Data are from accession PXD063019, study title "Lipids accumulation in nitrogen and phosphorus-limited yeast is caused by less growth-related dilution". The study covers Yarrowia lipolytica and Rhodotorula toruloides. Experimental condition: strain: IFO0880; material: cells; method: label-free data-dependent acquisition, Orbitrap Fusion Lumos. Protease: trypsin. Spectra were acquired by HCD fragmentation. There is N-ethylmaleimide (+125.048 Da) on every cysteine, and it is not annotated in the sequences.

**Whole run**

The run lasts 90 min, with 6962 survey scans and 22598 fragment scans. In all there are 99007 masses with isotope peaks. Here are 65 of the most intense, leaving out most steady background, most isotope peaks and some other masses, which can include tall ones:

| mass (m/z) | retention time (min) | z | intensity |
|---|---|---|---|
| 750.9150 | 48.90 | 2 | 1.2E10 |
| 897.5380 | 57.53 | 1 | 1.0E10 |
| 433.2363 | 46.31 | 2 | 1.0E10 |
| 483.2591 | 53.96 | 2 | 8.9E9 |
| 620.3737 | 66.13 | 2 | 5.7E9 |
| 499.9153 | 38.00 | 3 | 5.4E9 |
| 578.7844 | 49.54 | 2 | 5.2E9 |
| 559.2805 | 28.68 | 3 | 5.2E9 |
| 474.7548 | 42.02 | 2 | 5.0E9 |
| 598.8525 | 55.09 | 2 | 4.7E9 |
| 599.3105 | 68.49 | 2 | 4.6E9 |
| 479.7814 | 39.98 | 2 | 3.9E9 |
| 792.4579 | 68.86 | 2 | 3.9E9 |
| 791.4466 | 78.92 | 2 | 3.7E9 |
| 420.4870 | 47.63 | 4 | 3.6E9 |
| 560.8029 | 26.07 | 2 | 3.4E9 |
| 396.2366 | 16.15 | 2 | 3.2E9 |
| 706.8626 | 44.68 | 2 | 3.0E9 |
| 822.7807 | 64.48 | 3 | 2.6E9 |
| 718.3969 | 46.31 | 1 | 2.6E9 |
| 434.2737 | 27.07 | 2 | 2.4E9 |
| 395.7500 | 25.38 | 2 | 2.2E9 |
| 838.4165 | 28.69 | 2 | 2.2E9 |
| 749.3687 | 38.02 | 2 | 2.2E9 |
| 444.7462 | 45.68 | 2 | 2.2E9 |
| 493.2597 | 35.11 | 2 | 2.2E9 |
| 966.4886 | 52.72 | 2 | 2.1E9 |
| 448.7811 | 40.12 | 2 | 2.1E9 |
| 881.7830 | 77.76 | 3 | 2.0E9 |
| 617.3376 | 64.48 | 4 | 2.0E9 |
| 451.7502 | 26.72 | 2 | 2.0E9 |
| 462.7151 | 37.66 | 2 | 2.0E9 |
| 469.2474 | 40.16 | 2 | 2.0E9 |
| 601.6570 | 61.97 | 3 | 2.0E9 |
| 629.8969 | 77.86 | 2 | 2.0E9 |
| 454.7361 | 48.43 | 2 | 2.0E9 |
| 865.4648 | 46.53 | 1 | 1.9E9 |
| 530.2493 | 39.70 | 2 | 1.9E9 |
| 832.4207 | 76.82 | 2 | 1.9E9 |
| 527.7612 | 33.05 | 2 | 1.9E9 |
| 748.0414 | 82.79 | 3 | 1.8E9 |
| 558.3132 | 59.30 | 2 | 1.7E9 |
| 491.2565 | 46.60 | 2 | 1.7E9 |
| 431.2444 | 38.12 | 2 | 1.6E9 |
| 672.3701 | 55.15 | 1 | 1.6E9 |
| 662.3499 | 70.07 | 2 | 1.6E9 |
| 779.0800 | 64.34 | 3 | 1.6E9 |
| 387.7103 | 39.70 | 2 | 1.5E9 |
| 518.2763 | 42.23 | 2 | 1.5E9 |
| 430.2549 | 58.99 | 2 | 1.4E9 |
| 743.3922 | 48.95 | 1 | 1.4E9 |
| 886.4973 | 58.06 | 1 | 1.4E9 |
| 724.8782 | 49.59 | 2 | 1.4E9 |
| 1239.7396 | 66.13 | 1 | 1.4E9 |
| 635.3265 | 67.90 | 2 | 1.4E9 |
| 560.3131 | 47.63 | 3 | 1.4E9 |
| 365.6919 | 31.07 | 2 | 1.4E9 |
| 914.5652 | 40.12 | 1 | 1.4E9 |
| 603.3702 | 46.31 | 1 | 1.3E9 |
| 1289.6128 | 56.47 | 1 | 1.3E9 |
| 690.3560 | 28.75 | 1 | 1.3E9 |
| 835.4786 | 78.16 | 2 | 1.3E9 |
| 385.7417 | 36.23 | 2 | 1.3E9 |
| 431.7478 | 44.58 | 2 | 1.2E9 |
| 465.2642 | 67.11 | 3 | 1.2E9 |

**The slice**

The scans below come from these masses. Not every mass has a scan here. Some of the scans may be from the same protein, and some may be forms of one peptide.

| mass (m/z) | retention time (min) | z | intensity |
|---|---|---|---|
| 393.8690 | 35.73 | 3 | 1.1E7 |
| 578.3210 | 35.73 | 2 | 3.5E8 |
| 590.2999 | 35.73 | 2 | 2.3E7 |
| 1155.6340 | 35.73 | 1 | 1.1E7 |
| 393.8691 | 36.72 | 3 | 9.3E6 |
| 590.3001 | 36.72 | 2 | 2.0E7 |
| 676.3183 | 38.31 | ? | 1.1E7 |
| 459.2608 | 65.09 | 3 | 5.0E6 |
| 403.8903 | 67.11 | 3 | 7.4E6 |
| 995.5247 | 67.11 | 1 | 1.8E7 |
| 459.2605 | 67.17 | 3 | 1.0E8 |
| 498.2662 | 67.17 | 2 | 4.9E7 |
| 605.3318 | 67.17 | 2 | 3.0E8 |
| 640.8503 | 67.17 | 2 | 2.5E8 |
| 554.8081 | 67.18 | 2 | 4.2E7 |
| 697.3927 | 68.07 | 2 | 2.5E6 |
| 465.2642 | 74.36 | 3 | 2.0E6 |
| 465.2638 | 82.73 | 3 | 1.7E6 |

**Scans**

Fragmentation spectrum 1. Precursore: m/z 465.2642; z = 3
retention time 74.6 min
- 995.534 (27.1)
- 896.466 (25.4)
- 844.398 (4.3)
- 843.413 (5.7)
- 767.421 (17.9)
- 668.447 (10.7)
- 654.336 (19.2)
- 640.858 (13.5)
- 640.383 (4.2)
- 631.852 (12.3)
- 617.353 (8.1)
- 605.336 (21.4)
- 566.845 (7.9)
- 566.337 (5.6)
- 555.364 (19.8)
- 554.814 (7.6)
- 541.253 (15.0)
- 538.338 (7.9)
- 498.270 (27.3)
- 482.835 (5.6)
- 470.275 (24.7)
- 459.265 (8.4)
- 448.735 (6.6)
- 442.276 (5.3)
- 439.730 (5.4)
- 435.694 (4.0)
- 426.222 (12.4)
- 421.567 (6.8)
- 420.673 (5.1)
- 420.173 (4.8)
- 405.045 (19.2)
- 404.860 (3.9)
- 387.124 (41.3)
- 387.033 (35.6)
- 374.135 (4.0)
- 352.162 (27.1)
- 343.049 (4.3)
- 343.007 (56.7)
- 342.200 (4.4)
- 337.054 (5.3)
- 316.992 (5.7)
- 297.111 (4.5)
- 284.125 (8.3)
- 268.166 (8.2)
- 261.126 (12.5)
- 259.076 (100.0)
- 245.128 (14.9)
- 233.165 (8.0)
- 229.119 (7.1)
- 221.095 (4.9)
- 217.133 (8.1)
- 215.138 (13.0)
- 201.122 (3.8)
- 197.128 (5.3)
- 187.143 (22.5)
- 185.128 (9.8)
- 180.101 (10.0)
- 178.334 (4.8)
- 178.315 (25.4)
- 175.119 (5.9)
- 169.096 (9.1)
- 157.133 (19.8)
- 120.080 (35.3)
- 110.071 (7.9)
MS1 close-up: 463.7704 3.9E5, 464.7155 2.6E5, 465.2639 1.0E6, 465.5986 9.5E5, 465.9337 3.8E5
Peak assignments:
| m/z | ion |
|---|---|
| 175.119 | y(1) +R |
| 426.222 | y(3) +HN |
| 541.253 | y(4) +D |
| 654.336 | y(5) +I |
| 767.421 | y(6) +I |
| 896.466 | y(7) +E |
| 448.735 | y(7)++ |
| 995.534 | y(8) +V |
| 498.270 | y(8)++ |
| 554.814 | y(9)++ +I |
| 605.336 | y(10)++ +T |
| 640.858 | y(11)++ +A |
| 185.128 | b(2) +LA |
| 439.730 | y(7)-H2O++ |
| 631.852 | y(11)-H2O++ |
| 268.166 | b(3)-H2O |
| 157.133 | a(2) |
| 459.265 | p-H2O+++ |
| 110.071 | imm. H |
Best match: LATIVEIIDHNR (99%)
Protein: RHTO0S05e01002g1_1 (AAT19DRAFT_15054, A0A061AZX1)

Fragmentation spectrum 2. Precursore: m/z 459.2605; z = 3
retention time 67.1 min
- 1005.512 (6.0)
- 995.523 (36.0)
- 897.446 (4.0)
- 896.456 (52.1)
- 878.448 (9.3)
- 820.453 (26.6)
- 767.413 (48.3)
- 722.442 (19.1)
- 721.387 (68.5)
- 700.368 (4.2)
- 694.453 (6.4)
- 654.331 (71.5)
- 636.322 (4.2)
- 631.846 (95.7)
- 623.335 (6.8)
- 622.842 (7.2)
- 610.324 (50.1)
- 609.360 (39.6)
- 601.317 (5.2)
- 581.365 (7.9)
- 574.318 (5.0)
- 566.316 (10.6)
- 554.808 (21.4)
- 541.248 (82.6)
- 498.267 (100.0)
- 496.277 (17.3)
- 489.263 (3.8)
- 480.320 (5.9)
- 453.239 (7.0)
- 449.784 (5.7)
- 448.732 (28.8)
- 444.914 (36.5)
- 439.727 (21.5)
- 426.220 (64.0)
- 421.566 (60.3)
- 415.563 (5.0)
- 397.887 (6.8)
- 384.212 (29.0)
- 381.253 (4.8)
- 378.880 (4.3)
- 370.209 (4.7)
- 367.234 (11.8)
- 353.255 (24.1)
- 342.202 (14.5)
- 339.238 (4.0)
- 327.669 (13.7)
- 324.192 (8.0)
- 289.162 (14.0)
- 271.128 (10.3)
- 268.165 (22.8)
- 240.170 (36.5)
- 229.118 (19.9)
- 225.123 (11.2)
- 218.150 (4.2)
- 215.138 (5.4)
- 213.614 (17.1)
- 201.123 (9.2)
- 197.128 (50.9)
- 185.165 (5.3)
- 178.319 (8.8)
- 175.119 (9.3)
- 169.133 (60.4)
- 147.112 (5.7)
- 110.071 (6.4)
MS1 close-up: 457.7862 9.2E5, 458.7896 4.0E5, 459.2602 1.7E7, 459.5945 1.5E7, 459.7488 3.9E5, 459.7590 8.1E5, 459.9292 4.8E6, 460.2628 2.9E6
Against scan 1, the neutral mass is about 18.01 Da lighter. Recurring here: that scan's y(4), y(5), y(6), y(7), y(7)++, y(8), y(8)++ and y(9)++. Shifted by that mass, divided by the ion's charge: that scan's y(11)++ to 631.846.
Peak assignments:
| m/z | ion |
|---|---|
| 175.119 | y(1) +R |
| 289.162 | y(2) +N |
| 426.220 | y(3) +H |
| 213.614 | y(3)++ |
| 541.248 | y(4) +D |
| 271.128 | y(4)++ |
| 654.331 | y(5) +I |
| 327.669 | y(5)++ |
| 767.413 | y(6) +I |
| 384.212 | y(6)++ |
| 896.456 | y(7) +E |
| 448.732 | y(7)++ |
| 995.523 | y(8) +V |
| 498.267 | y(8)++ |
| 554.808 | y(9)++ +I |
| 370.209 | y(9)+++ |
| 397.887 | y(10)+++ +T(-h2o) |
| 631.846 | y(11)++ +A |
| 421.566 | y(11)+++ |
| 268.165 | b(3) +LAT(-h2o) |
| 381.253 | b(4) +I |
| 480.320 | b(5) +V |
| 609.360 | b(6) +E |
| 722.442 | b(7) +I |
| 636.322 | y(5)-H2O |
| 878.448 | y(7)-H2O |
| 439.727 | y(7)-H2O++ |
| 489.263 | y(8)-H2O++ |
| 622.842 | y(11)-H2O++ |
| 623.335 | y(11)-NH3++ |
| 240.170 | a(3) |
| 353.255 | a(4) |
| 581.365 | a(6) |
| 694.453 | a(7) |
| 169.133 | int T(-h2o)I-CO |
| 197.128 | int T(-h2o)I |
| 201.123 | int VE-CO |
| 229.118 | int VE |
| 324.192 | int IVE-H2O |
| 342.202 | int IVE |
| 367.234 | int AT(-h2o)IV |
| 110.071 | imm. H |
Best match: LAT(-h2o)IVEIIDHNR (85%)
Protein: RHTO0S05e01002g1_1 (AAT19DRAFT_15054, A0A061AZX1)

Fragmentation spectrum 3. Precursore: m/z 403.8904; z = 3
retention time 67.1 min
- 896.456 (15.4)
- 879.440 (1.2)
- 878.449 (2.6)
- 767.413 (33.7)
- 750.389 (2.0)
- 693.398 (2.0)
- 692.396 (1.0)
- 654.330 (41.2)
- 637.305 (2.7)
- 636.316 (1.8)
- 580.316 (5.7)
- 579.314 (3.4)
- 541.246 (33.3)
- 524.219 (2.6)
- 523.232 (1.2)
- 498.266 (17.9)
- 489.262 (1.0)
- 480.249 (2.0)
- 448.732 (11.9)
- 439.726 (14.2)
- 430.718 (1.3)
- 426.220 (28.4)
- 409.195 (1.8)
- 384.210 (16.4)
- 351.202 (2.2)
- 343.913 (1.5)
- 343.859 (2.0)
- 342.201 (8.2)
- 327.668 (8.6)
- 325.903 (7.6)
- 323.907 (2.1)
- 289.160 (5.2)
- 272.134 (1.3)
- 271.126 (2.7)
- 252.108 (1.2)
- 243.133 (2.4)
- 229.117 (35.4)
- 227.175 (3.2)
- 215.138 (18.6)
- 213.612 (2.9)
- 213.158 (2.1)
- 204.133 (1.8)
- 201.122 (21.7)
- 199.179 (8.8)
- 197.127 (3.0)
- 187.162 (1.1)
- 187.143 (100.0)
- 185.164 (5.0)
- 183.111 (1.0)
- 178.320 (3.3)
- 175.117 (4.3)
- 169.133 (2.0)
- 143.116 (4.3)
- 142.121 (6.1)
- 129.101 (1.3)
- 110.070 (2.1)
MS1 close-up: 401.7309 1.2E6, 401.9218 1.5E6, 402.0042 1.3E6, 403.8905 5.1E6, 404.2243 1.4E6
Against scan 1, the neutral mass is about 184.12 Da lighter. Recurring here: scan 1's y(1), y(3), y(4), y(5), y(6), y(7), y(7)++ and y(8)++.
Peak assignments:
| m/z | ion |
|---|---|
| 175.117 | y(1) +R |
| 289.160 | y(2) +N |
| 426.220 | y(3) +H |
| 213.612 | y(3)++ |
| 541.246 | y(4) +D |
| 271.126 | y(4)++ |
| 654.330 | y(5) +I |
| 327.668 | y(5)++ |
| 767.413 | y(6) +I |
| 384.210 | y(6)++ |
| 896.456 | y(7) +E |
| 448.732 | y(7)++ |
| 498.266 | y(8)++ +V |
| 215.138 | b(2) +TI |
| 272.134 | y(2)-NH3 |
| 409.195 | y(3)-NH3 |
| 523.232 | y(4)-H2O |
| 524.219 | y(4)-NH3 |
| 636.316 | y(5)-H2O |
| 637.305 | y(5)-NH3 |
| 750.389 | y(6)-NH3 |
| 878.449 | y(7)-H2O |
| 439.726 | y(7)-H2O++ |
| 489.262 | y(8)-H2O++ |
| 197.127 | b(2)-H2O |
| 187.143 | a(2) |
| 185.164 | int IV-CO |
| 199.179 | int II-CO |
| 201.122 | int VE-CO |
| 213.158 | int IV |
| 227.175 | int II |
| 229.117 | int VE |
| 243.133 | int EI |
| 252.108 | int HN |
| 342.201 | int IVE |
| 110.070 | imm. H |
Best match: TIVEIIDHNR (99%)
Protein: RHTO0S05e01002g1_1 (AAT19DRAFT_15054, A0A061AZX1)

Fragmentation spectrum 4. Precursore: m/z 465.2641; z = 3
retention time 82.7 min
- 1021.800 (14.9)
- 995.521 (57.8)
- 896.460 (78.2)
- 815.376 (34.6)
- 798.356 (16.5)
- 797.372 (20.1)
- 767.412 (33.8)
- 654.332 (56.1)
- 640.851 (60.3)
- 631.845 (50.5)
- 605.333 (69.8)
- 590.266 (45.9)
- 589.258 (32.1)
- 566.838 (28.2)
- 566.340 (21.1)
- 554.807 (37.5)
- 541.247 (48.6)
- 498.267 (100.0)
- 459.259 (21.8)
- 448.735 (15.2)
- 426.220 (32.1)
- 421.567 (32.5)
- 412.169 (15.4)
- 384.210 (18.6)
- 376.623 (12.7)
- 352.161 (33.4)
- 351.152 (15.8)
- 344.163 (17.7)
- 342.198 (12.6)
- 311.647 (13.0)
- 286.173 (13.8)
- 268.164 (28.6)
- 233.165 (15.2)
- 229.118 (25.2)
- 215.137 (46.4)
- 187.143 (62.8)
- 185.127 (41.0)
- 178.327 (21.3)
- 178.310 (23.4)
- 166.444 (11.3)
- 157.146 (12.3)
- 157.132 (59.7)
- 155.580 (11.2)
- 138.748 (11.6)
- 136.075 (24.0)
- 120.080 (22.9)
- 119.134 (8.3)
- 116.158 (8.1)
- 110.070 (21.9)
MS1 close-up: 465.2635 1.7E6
The same precursor as scan 1, but 8 min later. Recurring here: scan 1's y(6), y(7), y(7)++, y(8), y(8)++, y(9)++, y(10)++ and y(11)++.
Peak assignments:
| m/z | ion |
|---|---|
| 426.220 | y(3) +HNR |
| 541.247 | y(4) +D |
| 654.332 | y(5) +I |
| 767.412 | y(6) +I |
| 384.210 | y(6)++ |
| 896.460 | y(7) +E |
| 448.735 | y(7)++ |
| 995.521 | y(8) +V |
| 498.267 | y(8)++ |
| 554.807 | y(9)++ +I |
| 605.333 | y(10)++ +T |
| 640.851 | y(11)++ +A |
| 185.127 | b(2) +LA |
| 286.173 | b(3) +T |
| 631.845 | y(11)-H2O++ |
| 268.164 | b(3)-H2O |
| 157.132 | a(2) |
| 459.259 | p-H2O+++ |
| 187.143 | int TI-CO |
| 215.137 | int TI |
| 229.118 | int VE |
| 110.070 | imm. H |
Best match: LATIVEIIDHNR (99%)
Protein: RHTO0S05e01002g1_1 (AAT19DRAFT_15054, A0A061AZX1)

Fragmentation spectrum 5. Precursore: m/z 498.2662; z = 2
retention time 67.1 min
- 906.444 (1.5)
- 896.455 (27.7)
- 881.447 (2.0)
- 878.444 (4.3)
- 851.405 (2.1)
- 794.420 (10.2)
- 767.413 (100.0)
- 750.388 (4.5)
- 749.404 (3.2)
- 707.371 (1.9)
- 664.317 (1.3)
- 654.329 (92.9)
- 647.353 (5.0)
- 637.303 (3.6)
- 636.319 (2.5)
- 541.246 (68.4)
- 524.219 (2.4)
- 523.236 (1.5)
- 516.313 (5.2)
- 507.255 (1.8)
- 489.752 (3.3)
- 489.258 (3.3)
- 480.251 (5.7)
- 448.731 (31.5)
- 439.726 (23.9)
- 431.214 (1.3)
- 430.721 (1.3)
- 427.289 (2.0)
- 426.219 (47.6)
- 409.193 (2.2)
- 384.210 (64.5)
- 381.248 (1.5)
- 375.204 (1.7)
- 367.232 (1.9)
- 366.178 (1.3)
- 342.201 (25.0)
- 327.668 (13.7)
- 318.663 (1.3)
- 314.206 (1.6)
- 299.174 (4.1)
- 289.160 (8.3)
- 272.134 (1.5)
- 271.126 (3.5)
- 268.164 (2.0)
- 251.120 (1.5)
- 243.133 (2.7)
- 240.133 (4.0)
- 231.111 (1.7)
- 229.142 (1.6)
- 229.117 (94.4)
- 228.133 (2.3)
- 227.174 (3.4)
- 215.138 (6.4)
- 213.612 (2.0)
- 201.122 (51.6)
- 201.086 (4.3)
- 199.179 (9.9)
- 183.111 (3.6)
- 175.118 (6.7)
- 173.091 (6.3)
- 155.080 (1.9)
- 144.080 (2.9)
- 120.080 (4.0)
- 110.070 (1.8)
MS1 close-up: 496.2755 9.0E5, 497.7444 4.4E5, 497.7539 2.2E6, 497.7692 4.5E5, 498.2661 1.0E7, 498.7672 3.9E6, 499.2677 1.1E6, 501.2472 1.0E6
Relative to scan 3, this peptide measures about 214.13 Da lighter. Shared peaks include that scan's y(4), y(4)++, y(5), y(5)++, y(6), y(6)++, y(7) and y(7)++.
Peak assignments:
| m/z | ion |
|---|---|
| 175.118 | y(1) +R |
| 289.160 | y(2) +N |
| 426.219 | y(3) +H |
| 541.246 | y(4) +D |
| 271.126 | y(4)++ |
| 654.329 | y(5) +I |
| 327.668 | y(5)++ |
| 767.413 | y(6) +I |
| 384.210 | y(6)++ |
| 896.455 | y(7) +E |
| 448.731 | y(7)++ |
| 229.117 | b(2) +VE |
| 342.201 | b(3) +I |
| 707.371 | b(6) +IDH |
| 272.134 | y(2)-NH3 |
| 409.193 | y(3)-NH3 |
| 523.236 | y(4)-H2O |
| 524.219 | y(4)-NH3 |
| 636.319 | y(5)-H2O |
| 637.303 | y(5)-NH3 |
| 318.663 | y(5)-H2O++ |
| 749.404 | y(6)-H2O |
| 750.388 | y(6)-NH3 |
| 375.204 | y(6)-H2O++ |
| 878.444 | y(7)-H2O |
| 439.726 | y(7)-H2O++ |
| 201.122 | a(2) |
| 314.206 | a(3) |
| 489.258 | p-H2O++ |
| 489.752 | p-NH3++ |
| 199.179 | int II-CO |
| 215.138 | int EI-CO |
| 227.174 | int II |
| 243.133 | int EI |
| 366.178 | int IDH |
| 110.070 | imm. H |
Best match: VEIIDHNR (99%)
Protein: RHTO0S05e01002g1_1 (AAT19DRAFT_15054, A0A061AZX1)

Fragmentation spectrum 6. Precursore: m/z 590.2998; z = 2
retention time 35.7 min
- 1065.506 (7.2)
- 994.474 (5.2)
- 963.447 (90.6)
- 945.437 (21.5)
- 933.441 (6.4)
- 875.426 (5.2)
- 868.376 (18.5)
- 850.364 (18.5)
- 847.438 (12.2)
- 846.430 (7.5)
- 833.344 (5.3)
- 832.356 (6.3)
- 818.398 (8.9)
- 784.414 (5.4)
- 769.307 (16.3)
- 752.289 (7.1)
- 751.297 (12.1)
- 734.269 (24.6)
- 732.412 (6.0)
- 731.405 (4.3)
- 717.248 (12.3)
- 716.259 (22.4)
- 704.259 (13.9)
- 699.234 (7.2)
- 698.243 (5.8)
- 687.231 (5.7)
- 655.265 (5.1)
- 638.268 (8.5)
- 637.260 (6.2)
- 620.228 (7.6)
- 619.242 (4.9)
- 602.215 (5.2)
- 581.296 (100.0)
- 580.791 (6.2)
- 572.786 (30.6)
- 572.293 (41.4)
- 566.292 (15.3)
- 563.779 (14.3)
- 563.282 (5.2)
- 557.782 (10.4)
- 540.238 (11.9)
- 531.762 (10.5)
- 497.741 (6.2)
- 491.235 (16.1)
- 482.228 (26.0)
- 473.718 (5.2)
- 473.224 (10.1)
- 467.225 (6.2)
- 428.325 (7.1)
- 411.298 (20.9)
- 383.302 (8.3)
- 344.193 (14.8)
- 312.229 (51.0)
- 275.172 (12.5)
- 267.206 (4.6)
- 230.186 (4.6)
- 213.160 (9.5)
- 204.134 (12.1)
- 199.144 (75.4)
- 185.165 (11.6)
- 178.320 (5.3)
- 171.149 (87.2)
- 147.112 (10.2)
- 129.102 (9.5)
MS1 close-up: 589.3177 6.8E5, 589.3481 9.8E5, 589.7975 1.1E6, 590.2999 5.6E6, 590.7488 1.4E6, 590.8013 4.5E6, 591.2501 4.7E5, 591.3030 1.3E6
Peak assignments:
| m/z | ion |
|---|---|
| 147.112 | y(1) +K |
| 204.134 | y(2) +G |
| 275.172 | y(3) +A |
| 655.265 | y(7) |
| 769.307 | y(8) +N |
| 868.376 | y(9) +V |
| 491.235 | y(10)++ +L |
| 199.144 | b(2) +VV |
| 312.229 | b(3) +L |
| 411.298 | b(4) +V |
| 818.398 | b(8) |
| 129.102 | y(1)-H2O |
| 344.193 | y(4)-H2O |
| 751.297 | y(8)-H2O |
| 850.364 | y(9)-H2O |
| 963.447 | y(10)-H2O |
| 482.228 | y(10)-H2O++ |
| 531.762 | y(11)-H2O++ |
| 171.149 | a(2) |
| 383.302 | a(4) |
| 581.296 | p-H2O++ |
| 185.165 | int VL-CO |
| 213.160 | int VL |
Best match: VVLVNDGPSAGK plus an aluminium ion in place of three protons (+23.958 Da), site not determined (90%)
Protein: RHTO0S05e01002g1_1 (AAT19DRAFT_15054, A0A061AZX1)

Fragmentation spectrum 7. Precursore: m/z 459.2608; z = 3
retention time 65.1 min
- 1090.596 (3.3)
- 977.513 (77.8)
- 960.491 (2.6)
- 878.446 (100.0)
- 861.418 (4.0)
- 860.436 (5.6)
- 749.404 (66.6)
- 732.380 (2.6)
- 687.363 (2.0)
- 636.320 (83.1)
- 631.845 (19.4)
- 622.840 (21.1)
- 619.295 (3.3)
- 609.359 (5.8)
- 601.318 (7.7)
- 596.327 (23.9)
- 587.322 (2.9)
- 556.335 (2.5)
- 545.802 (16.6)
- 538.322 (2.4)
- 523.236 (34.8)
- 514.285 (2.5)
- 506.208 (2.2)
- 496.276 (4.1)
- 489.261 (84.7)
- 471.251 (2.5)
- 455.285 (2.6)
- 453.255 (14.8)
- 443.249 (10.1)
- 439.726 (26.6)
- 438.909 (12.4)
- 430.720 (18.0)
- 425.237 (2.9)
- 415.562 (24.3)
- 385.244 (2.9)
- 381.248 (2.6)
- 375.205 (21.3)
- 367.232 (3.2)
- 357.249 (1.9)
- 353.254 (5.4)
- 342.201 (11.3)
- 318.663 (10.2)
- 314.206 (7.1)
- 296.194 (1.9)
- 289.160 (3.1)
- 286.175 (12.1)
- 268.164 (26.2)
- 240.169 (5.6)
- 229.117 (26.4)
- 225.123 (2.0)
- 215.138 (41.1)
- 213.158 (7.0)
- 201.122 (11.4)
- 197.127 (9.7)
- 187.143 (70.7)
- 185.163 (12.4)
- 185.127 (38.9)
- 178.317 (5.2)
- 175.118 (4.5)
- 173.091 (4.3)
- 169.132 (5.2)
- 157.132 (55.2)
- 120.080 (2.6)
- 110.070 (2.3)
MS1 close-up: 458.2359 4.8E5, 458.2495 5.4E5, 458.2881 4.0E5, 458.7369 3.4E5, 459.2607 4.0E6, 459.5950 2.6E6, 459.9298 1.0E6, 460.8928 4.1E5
Same precursor as scan 2, but 2 min earlier. A modification may sit on another residue here, which would move the fragments between the two sites. The peaks in common include that scan's y(1), y(2) and y(11)++.
Peak assignments:
| m/z | ion |
|---|---|
| 175.118 | y(1) +R |
| 289.160 | y(2) +N |
| 523.236 | y(4) +D(-h2o)H |
| 636.320 | y(5) +I |
| 318.663 | y(5)++ |
| 749.404 | y(6) +I |
| 375.205 | y(6)++ |
| 878.446 | y(7) +E |
| 439.726 | y(7)++ |
| 977.513 | y(8) +V |
| 489.261 | y(8)++ |
| 1090.596 | y(9) +I |
| 545.802 | y(9)++ |
| 596.327 | y(10)++ +T |
| 631.845 | y(11)++ +A |
| 185.127 | b(2) +LA |
| 286.175 | b(3) +T |
| 506.208 | y(4)-NH3 |
| 619.295 | y(5)-NH3 |
| 732.380 | y(6)-NH3 |
| 860.436 | y(7)-H2O |
| 861.418 | y(7)-NH3 |
| 430.720 | y(7)-H2O++ |
| 960.491 | y(8)-NH3 |
| 587.322 | y(10)-H2O++ |
| 622.840 | y(11)-H2O++ |
| 268.164 | b(3)-H2O |
| 381.248 | b(4)-H2O |
| 609.359 | b(6)-H2O |
| 157.132 | a(2) |
| 453.255 | p-H2O+++ |
| 173.091 | int AT |
| 185.163 | int IV-CO |
| 187.143 | int TI-CO |
| 197.127 | int TI-H2O |
| 201.122 | int VE-CO |
| 213.158 | int IV |
| 215.138 | int TI |
| 229.117 | int VE |
| 296.194 | int TIV-H2O |
| 314.206 | int TIV |
| 342.201 | int IVE |
| 385.244 | int ATIV |
| 443.249 | int TIVE |
| 455.285 | int IVEI |
| 110.070 | imm. H |
Best match: LATIVEIID(-h2o)HNR (90%)
Protein: RHTO0S05e01002g1_1 (AAT19DRAFT_15054, A0A061AZX1)

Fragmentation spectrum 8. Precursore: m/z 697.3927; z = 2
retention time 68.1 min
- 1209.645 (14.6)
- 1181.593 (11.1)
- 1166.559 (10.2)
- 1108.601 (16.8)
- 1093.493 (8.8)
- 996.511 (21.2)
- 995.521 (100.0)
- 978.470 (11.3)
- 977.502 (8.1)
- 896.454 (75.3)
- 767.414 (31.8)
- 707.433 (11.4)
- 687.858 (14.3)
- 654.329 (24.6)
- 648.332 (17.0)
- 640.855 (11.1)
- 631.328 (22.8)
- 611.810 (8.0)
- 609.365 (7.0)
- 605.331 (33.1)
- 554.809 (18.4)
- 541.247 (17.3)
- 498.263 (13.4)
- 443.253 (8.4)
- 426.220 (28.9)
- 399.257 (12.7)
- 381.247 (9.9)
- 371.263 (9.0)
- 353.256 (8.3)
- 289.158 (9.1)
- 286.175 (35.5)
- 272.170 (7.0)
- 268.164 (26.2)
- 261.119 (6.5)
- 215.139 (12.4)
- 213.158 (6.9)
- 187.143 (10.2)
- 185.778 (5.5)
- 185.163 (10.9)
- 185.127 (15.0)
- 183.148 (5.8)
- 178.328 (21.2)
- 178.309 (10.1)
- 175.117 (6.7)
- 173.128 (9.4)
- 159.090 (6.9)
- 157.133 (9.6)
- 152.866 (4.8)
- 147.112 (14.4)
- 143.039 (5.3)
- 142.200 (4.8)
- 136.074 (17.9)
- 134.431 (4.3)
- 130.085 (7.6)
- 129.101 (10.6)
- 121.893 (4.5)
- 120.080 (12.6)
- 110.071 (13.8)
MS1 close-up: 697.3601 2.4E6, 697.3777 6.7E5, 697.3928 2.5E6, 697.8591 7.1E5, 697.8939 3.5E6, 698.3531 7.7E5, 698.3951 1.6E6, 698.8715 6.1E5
Same neutral mass as scan 1, at another charge, but 7 min earlier. Recurring here: that scan's y(5), y(6), y(7), y(8), y(8)++, y(9)++, y(10)++ and y(11)++.
Peak assignments:
| m/z | ion |
|---|---|
| 175.117 | y(1) +R |
| 289.158 | y(2) +N |
| 426.220 | y(3) +H |
| 541.247 | y(4) +D |
| 654.329 | y(5) +I |
| 767.414 | y(6) +I |
| 896.454 | y(7) +E |
| 995.521 | y(8) +V |
| 498.263 | y(8)++ |
| 1108.601 | y(9) +I |
| 554.809 | y(9)++ |
| 1209.645 | y(10) +T |
| 605.331 | y(10)++ |
| 640.855 | y(11)++ +A |
| 185.127 | b(2) +LA |
| 286.175 | b(3) +T |
| 399.257 | b(4) +I |
| 977.502 | y(8)-H2O |
| 268.164 | b(3)-H2O |
| 381.247 | b(4)-H2O |
| 609.365 | b(6)-H2O |
| 157.133 | a(2) |
| 371.263 | a(4) |
| 185.163 | int IV-CO |
| 187.143 | int TI-CO |
| 213.158 | int IV |
| 215.139 | int TI |
| 110.071 | imm. H |
Best match: LATIVEIIDHNR (99%)
Protein: RHTO0S05e01002g1_1 (AAT19DRAFT_15054, A0A061AZX1)

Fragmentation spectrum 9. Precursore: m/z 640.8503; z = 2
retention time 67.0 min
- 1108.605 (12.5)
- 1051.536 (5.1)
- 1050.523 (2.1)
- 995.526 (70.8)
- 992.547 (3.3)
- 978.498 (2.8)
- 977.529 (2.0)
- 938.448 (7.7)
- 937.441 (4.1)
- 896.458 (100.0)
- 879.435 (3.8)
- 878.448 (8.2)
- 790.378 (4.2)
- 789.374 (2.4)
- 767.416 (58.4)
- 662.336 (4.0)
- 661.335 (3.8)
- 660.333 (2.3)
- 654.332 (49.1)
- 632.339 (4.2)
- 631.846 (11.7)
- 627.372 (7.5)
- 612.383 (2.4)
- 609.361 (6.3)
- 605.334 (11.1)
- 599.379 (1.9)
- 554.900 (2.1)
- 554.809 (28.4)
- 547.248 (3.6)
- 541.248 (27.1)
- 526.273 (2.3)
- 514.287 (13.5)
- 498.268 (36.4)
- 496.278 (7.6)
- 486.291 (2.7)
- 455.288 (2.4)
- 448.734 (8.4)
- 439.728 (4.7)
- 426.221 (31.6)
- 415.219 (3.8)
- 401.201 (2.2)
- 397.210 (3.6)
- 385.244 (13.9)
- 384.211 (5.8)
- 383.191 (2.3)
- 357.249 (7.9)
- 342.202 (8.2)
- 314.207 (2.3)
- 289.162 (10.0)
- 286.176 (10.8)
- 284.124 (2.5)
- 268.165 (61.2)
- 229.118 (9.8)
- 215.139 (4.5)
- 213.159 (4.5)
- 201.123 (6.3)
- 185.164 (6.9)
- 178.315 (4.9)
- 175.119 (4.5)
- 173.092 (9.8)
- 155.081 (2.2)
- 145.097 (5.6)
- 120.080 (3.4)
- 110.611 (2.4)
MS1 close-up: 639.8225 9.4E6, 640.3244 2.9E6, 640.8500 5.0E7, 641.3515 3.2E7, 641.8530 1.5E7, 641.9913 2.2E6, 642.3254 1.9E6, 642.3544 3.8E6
Against scan 3, this peptide measures about 71.04 Da heavier. The peaks in common include that scan's y(3), y(4), y(5), y(6), y(6)++, y(7), y(7)++ and y(8)++. Moved by the same mass: scan 3's b(2) to 286.176 (b(3) here).
Peak assignments:
| m/z | ion |
|---|---|
| 175.119 | y(1) +R |
| 289.162 | y(2) +N |
| 426.221 | y(3) +H |
| 541.248 | y(4) +D |
| 654.332 | y(5) +I |
| 767.416 | y(6) +I |
| 384.211 | y(6)++ |
| 896.458 | y(7) +E |
| 448.734 | y(7)++ |
| 995.526 | y(8) +V |
| 498.268 | y(8)++ |
| 1108.605 | y(9) +I |
| 554.809 | y(9)++ |
| 605.334 | y(10)++ +T |
| 173.092 | b(2) +AT |
| 286.176 | b(3) +I |
| 385.244 | b(4) +V |
| 514.287 | b(5) +E |
| 627.372 | b(6) +I |
| 992.547 | b(9) +IDH |
| 878.448 | y(7)-H2O |
| 879.435 | y(7)-NH3 |
| 439.728 | y(7)-H2O++ |
| 978.498 | y(8)-NH3 |
| 155.081 | b(2)-H2O |
| 268.165 | b(3)-H2O |
| 496.278 | b(5)-H2O |
| 609.361 | b(6)-H2O |
| 145.097 | a(2) |
| 357.249 | a(4) |
| 486.291 | a(5) |
| 599.379 | a(6) |
| 631.846 | p-H2O++ |
| 632.339 | p-NH3++ |
| 185.164 | int IV-CO |
| 201.123 | int VE-CO |
| 213.159 | int IV |
| 215.139 | int TI |
| 229.118 | int VE |
| 314.207 | int TIV |
| 342.202 | int IVE |
| 455.288 | int IVEI |
Best match: ATIVEIIDHNR (99%)
Protein: RHTO0S05e01002g1_1 (AAT19DRAFT_15054, A0A061AZX1)

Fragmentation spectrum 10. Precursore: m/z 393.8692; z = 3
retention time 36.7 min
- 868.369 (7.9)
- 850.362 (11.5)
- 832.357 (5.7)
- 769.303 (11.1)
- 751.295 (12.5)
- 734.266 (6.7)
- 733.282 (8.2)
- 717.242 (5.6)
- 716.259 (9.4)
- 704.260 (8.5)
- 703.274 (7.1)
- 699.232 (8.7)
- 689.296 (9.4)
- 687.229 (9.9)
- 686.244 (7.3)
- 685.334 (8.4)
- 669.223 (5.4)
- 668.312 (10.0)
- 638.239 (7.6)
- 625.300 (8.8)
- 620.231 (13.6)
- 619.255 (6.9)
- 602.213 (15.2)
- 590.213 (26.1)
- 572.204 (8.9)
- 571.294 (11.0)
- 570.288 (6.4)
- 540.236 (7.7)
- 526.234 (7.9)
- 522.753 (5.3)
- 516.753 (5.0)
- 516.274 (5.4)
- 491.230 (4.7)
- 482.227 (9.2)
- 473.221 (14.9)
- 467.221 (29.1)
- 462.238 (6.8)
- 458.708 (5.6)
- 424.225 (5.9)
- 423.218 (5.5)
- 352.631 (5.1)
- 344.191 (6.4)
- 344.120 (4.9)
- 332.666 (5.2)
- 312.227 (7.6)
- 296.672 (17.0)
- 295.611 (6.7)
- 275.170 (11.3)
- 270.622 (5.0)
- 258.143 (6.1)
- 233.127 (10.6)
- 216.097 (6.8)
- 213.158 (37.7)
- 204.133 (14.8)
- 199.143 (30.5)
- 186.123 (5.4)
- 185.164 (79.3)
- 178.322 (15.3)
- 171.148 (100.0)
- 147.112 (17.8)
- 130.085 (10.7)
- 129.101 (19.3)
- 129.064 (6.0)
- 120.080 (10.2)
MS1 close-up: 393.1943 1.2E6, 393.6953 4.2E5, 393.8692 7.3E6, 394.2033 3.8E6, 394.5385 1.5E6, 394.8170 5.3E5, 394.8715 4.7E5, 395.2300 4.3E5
The same neutral mass as scan 6, at another charge. Shared peaks include scan 6's b(2), b(3), y(1), y(2), y(3), y(8), y(9) and y(10)++.
Peak assignments:
| m/z | ion |
|---|---|
| 147.112 | y(1) +K |
| 204.133 | y(2) +G |
| 275.170 | y(3) +A |
| 516.274 | y(6) +GPS |
| 769.303 | y(8) +ND(al) |
| 868.369 | y(9) +V |
| 491.230 | y(10)++ +L |
| 199.143 | b(2) +VV |
| 312.227 | b(3) +L |
| 129.101 | y(1)-H2O |
| 130.085 | y(1)-NH3 |
| 186.123 | y(2)-H2O |
| 258.143 | y(3)-NH3 |
| 344.191 | y(4)-H2O |
| 751.295 | y(8)-H2O |
| 850.362 | y(9)-H2O |
| 482.227 | y(10)-H2O++ |
| 171.148 | a(2) |
| 216.097 | int SAG |
Best match: VVLVNDGPSAGK + an aluminium ion in place of three protons (+23.958 Da) (site open) (90%)
Protein: RHTO0S05e01002g1_1 (AAT19DRAFT_15054, A0A061AZX1)

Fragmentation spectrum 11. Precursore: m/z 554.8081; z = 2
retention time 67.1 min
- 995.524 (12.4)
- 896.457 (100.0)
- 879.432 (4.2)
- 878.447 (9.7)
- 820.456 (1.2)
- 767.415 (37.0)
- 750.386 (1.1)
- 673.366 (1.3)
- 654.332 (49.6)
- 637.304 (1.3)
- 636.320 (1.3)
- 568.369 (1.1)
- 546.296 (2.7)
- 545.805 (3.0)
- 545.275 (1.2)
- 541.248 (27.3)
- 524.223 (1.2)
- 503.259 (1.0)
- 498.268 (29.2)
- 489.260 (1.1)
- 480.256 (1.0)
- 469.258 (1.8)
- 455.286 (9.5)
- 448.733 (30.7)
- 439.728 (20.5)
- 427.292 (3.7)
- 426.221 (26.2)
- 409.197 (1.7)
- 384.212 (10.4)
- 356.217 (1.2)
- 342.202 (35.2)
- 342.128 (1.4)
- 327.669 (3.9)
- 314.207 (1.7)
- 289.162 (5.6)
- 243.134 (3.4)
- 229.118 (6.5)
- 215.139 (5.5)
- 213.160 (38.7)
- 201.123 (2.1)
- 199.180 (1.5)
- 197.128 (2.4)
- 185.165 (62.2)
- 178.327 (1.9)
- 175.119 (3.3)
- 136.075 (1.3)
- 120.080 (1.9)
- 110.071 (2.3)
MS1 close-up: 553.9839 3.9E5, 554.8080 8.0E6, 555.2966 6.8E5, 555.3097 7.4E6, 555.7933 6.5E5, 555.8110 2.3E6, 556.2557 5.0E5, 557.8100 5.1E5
Compared with scan 3, this peptide measures about 101.05 Da lighter. Shared peaks include scan 3's y(4), y(5), y(5)++, y(6), y(6)++, y(7), y(7)++ and y(8)++.
Peak assignments:
| m/z | ion |
|---|---|
| 175.119 | y(1) +R |
| 289.162 | y(2) +N |
| 426.221 | y(3) +H |
| 541.248 | y(4) +D |
| 654.332 | y(5) +I |
| 327.669 | y(5)++ |
| 767.415 | y(6) +I |
| 384.212 | y(6)++ |
| 896.457 | y(7) +E |
| 448.733 | y(7)++ |
| 995.524 | y(8) +V |
| 498.268 | y(8)++ |
| 213.160 | b(2) +IV |
| 342.202 | b(3) +E |
| 455.286 | b(4) +I |
| 568.369 | b(5) +I |
| 820.456 | b(7) +DH |
| 409.197 | y(3)-NH3 |
| 524.223 | y(4)-NH3 |
| 636.320 | y(5)-H2O |
| 637.304 | y(5)-NH3 |
| 750.386 | y(6)-NH3 |
| 878.447 | y(7)-H2O |
| 879.432 | y(7)-NH3 |
| 439.728 | y(7)-H2O++ |
| 489.260 | y(8)-H2O++ |
| 185.165 | a(2) |
| 314.207 | a(3) |
| 427.292 | a(4) |
| 545.805 | p-H2O++ |
| 546.296 | p-NH3++ |
| 201.123 | int VE-CO |
| 215.139 | int EI-CO |
| 229.118 | int VE |
| 243.134 | int EI |
| 356.217 | int EII |
| 110.071 | imm. H |
Best match: IVEIIDHNR (99%)
Protein: RHTO0S05e01002g1_1 (AAT19DRAFT_15054, A0A061AZX1)

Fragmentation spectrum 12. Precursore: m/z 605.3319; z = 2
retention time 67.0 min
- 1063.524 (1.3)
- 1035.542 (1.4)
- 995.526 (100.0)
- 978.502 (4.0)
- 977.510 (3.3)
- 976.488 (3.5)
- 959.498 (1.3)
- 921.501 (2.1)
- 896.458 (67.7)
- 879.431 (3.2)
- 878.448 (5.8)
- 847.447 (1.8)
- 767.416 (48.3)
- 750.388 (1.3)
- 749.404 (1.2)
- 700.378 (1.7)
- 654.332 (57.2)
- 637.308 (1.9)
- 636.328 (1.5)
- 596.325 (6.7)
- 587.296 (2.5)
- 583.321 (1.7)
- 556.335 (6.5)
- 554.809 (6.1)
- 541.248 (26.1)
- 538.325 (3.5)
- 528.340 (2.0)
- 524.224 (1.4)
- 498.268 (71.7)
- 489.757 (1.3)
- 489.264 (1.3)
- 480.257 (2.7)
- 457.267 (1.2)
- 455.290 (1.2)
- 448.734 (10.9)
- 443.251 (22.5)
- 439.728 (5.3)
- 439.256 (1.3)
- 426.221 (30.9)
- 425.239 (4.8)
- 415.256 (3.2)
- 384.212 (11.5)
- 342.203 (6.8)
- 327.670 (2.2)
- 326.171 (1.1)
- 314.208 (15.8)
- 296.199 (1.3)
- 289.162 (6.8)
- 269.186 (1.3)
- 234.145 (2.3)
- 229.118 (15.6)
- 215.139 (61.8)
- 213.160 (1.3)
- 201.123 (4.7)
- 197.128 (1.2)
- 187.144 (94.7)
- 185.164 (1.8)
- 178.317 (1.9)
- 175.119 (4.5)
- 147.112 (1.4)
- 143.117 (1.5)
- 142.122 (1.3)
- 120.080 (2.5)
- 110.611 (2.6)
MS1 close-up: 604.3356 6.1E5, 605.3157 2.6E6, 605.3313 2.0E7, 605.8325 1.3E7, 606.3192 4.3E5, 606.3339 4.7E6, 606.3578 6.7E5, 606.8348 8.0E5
The same neutral mass as scan 3, in a different charge state and at about the same time. Shared peaks include that scan's y(4), y(5), y(5)++, y(6), y(6)++, y(7), y(7)++ and y(8)++.
Peak assignments:
| m/z | ion |
|---|---|
| 175.119 | y(1) +R |
| 289.162 | y(2) +N |
| 426.221 | y(3) +H |
| 541.248 | y(4) +D |
| 654.332 | y(5) +I |
| 327.670 | y(5)++ |
| 767.416 | y(6) +I |
| 384.212 | y(6)++ |
| 896.458 | y(7) +E |
| 448.734 | y(7)++ |
| 995.526 | y(8) +V |
| 498.268 | y(8)++ |
| 554.809 | y(9)++ +I |
| 215.139 | b(2) +TI |
| 314.208 | b(3) +V |
| 443.251 | b(4) +E |
| 556.335 | b(5) +I |
| 921.501 | b(8) +IDH |
| 1035.542 | b(9) +N |
| 524.224 | y(4)-NH3 |
| 636.328 | y(5)-H2O |
| 637.308 | y(5)-NH3 |
| 749.404 | y(6)-H2O |
| 750.388 | y(6)-NH3 |
| 878.448 | y(7)-H2O |
| 879.431 | y(7)-NH3 |
| 439.728 | y(7)-H2O++ |
| 977.510 | y(8)-H2O |
| 978.502 | y(8)-NH3 |
| 489.264 | y(8)-H2O++ |
| 489.757 | y(8)-NH3++ |
| 197.128 | b(2)-H2O |
| 296.199 | b(3)-H2O |
| 425.239 | b(4)-H2O |
| 538.325 | b(5)-H2O |
| 187.144 | a(2) |
| 415.256 | a(4) |
| 528.340 | a(5) |
| 596.325 | p-H2O++ |
| 185.164 | int IV-CO |
| 201.123 | int VE-CO |
| 213.160 | int IV |
| 229.118 | int VE |
| 342.203 | int IVE |
| 455.290 | int IVEI |
Best match: TIVEIIDHNR (99%)
Protein: RHTO0S05e01002g1_1 (AAT19DRAFT_15054, A0A061AZX1)

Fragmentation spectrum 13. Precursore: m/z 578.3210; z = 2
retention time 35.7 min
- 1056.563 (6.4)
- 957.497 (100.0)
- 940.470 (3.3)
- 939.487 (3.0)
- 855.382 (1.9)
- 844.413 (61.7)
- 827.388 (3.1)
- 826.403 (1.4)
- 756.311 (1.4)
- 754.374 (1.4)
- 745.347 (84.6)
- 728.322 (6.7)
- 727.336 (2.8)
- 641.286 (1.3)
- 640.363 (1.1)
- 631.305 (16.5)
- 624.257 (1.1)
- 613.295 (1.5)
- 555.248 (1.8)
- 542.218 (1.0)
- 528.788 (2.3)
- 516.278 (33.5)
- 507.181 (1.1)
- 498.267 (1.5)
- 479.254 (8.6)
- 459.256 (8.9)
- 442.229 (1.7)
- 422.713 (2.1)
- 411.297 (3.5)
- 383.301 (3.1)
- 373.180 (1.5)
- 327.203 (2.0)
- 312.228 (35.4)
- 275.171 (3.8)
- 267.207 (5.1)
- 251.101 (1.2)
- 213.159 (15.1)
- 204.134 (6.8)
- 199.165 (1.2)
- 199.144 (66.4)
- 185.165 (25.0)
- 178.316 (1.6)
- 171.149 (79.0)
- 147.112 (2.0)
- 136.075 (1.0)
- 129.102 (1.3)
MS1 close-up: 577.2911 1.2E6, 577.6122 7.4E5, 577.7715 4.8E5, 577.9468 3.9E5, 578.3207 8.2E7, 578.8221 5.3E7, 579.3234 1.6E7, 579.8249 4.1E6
Against scan 6, this peptide measures about 23.96 Da lighter. Shared peaks include scan 6's b(2), b(3), b(4), y(1), y(2) and y(3). Shifted by that mass, divided by the ion's charge: that scan's y(7) to 631.305, y(8) to 745.347, y(9) to 844.413, y(10)++ to 479.254.
Peak assignments:
| m/z | ion |
|---|---|
| 147.112 | y(1) +K |
| 204.134 | y(2) +G |
| 275.171 | y(3) +A |
| 459.256 | y(5) +PS |
| 516.278 | y(6) +G |
| 631.305 | y(7) +D |
| 745.347 | y(8) +N |
| 373.180 | y(8)++ |
| 844.413 | y(9) +V |
| 422.713 | y(9)++ |
| 957.497 | y(10) +L |
| 479.254 | y(10)++ |
| 1056.563 | y(11) +V |
| 528.788 | y(11)++ |
| 199.144 | b(2) +VV |
| 312.228 | b(3) +L |
| 411.297 | b(4) +V |
| 640.363 | b(6) +ND |
| 129.102 | y(1)-H2O |
| 442.229 | y(5)-NH3 |
| 498.267 | y(6)-H2O |
| 613.295 | y(7)-H2O |
| 727.336 | y(8)-H2O |
| 728.322 | y(8)-NH3 |
| 826.403 | y(9)-H2O |
| 827.388 | y(9)-NH3 |
| 939.487 | y(10)-H2O |
| 940.470 | y(10)-NH3 |
| 171.149 | a(2) |
| 383.301 | a(4) |
| 185.165 | int VL-CO |
| 213.159 | int VL |
| 327.203 | int LVN |
Best match: VVLVNDGPSAGK (99%)
Protein: RHTO0S05e01002g1_1 (AAT19DRAFT_15054, A0A061AZX1)

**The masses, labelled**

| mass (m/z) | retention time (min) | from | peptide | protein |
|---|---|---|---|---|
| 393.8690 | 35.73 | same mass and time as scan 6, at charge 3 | VVLVNDGPSAGK and an aluminium ion in place of three protons (+23.958 Da), position not fixed by the fragments | RHTO0S05e01002g1_1 (A0A061AZX1) |
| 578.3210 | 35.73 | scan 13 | VVLVNDGPSAGK | RHTO0S05e01002g1_1 (A0A061AZX1) |
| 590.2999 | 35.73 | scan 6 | VVLVNDGPSAGK with an aluminium ion in place of three protons (+23.958 Da); the site is not settled | RHTO0S05e01002g1_1 (A0A061AZX1) |
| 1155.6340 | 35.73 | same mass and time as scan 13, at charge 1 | VVLVNDGPSAGK | RHTO0S05e01002g1_1 (A0A061AZX1) |
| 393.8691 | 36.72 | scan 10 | VVLVNDGPSAGK plus an aluminium ion in place of three protons (+23.958 Da), site not determined | RHTO0S05e01002g1_1 (A0A061AZX1) |
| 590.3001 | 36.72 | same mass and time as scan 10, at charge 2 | VVLVNDGPSAGK + an aluminium ion in place of three protons (+23.958 Da) (site open) | RHTO0S05e01002g1_1 (A0A061AZX1) |
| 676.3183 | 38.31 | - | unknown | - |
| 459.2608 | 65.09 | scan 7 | LATIVEIID(-h2o)HNR | RHTO0S05e01002g1_1 (A0A061AZX1) |
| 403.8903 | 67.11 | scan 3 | TIVEIIDHNR | RHTO0S05e01002g1_1 (A0A061AZX1) |
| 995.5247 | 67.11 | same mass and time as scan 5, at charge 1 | VEIIDHNR | RHTO0S05e01002g1_1 (A0A061AZX1) |
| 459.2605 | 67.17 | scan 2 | LAT(-h2o)IVEIIDHNR | RHTO0S05e01002g1_1 (A0A061AZX1) |
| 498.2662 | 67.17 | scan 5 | VEIIDHNR | RHTO0S05e01002g1_1 (A0A061AZX1) |
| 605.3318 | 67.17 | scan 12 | TIVEIIDHNR | RHTO0S05e01002g1_1 (A0A061AZX1) |
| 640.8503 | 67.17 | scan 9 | ATIVEIIDHNR | RHTO0S05e01002g1_1 (A0A061AZX1) |
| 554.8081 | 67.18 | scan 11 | IVEIIDHNR | RHTO0S05e01002g1_1 (A0A061AZX1) |
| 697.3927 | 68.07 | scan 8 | LATIVEIIDHNR | RHTO0S05e01002g1_1 (A0A061AZX1) |
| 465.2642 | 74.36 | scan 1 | LATIVEIIDHNR | RHTO0S05e01002g1_1 (A0A061AZX1) |
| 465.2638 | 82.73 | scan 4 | LATIVEIIDHNR | RHTO0S05e01002g1_1 (A0A061AZX1) |

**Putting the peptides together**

- Scans 1, 2, 3, 4, 5, 6, 7, 8, 9, 10, 11, 12 and 13: 6 peptides of RHTO0S05e01002g1_1 (AAT19DRAFT_15054, A0A061AZX1). These scans cover residues 15-38 of its 138 residues.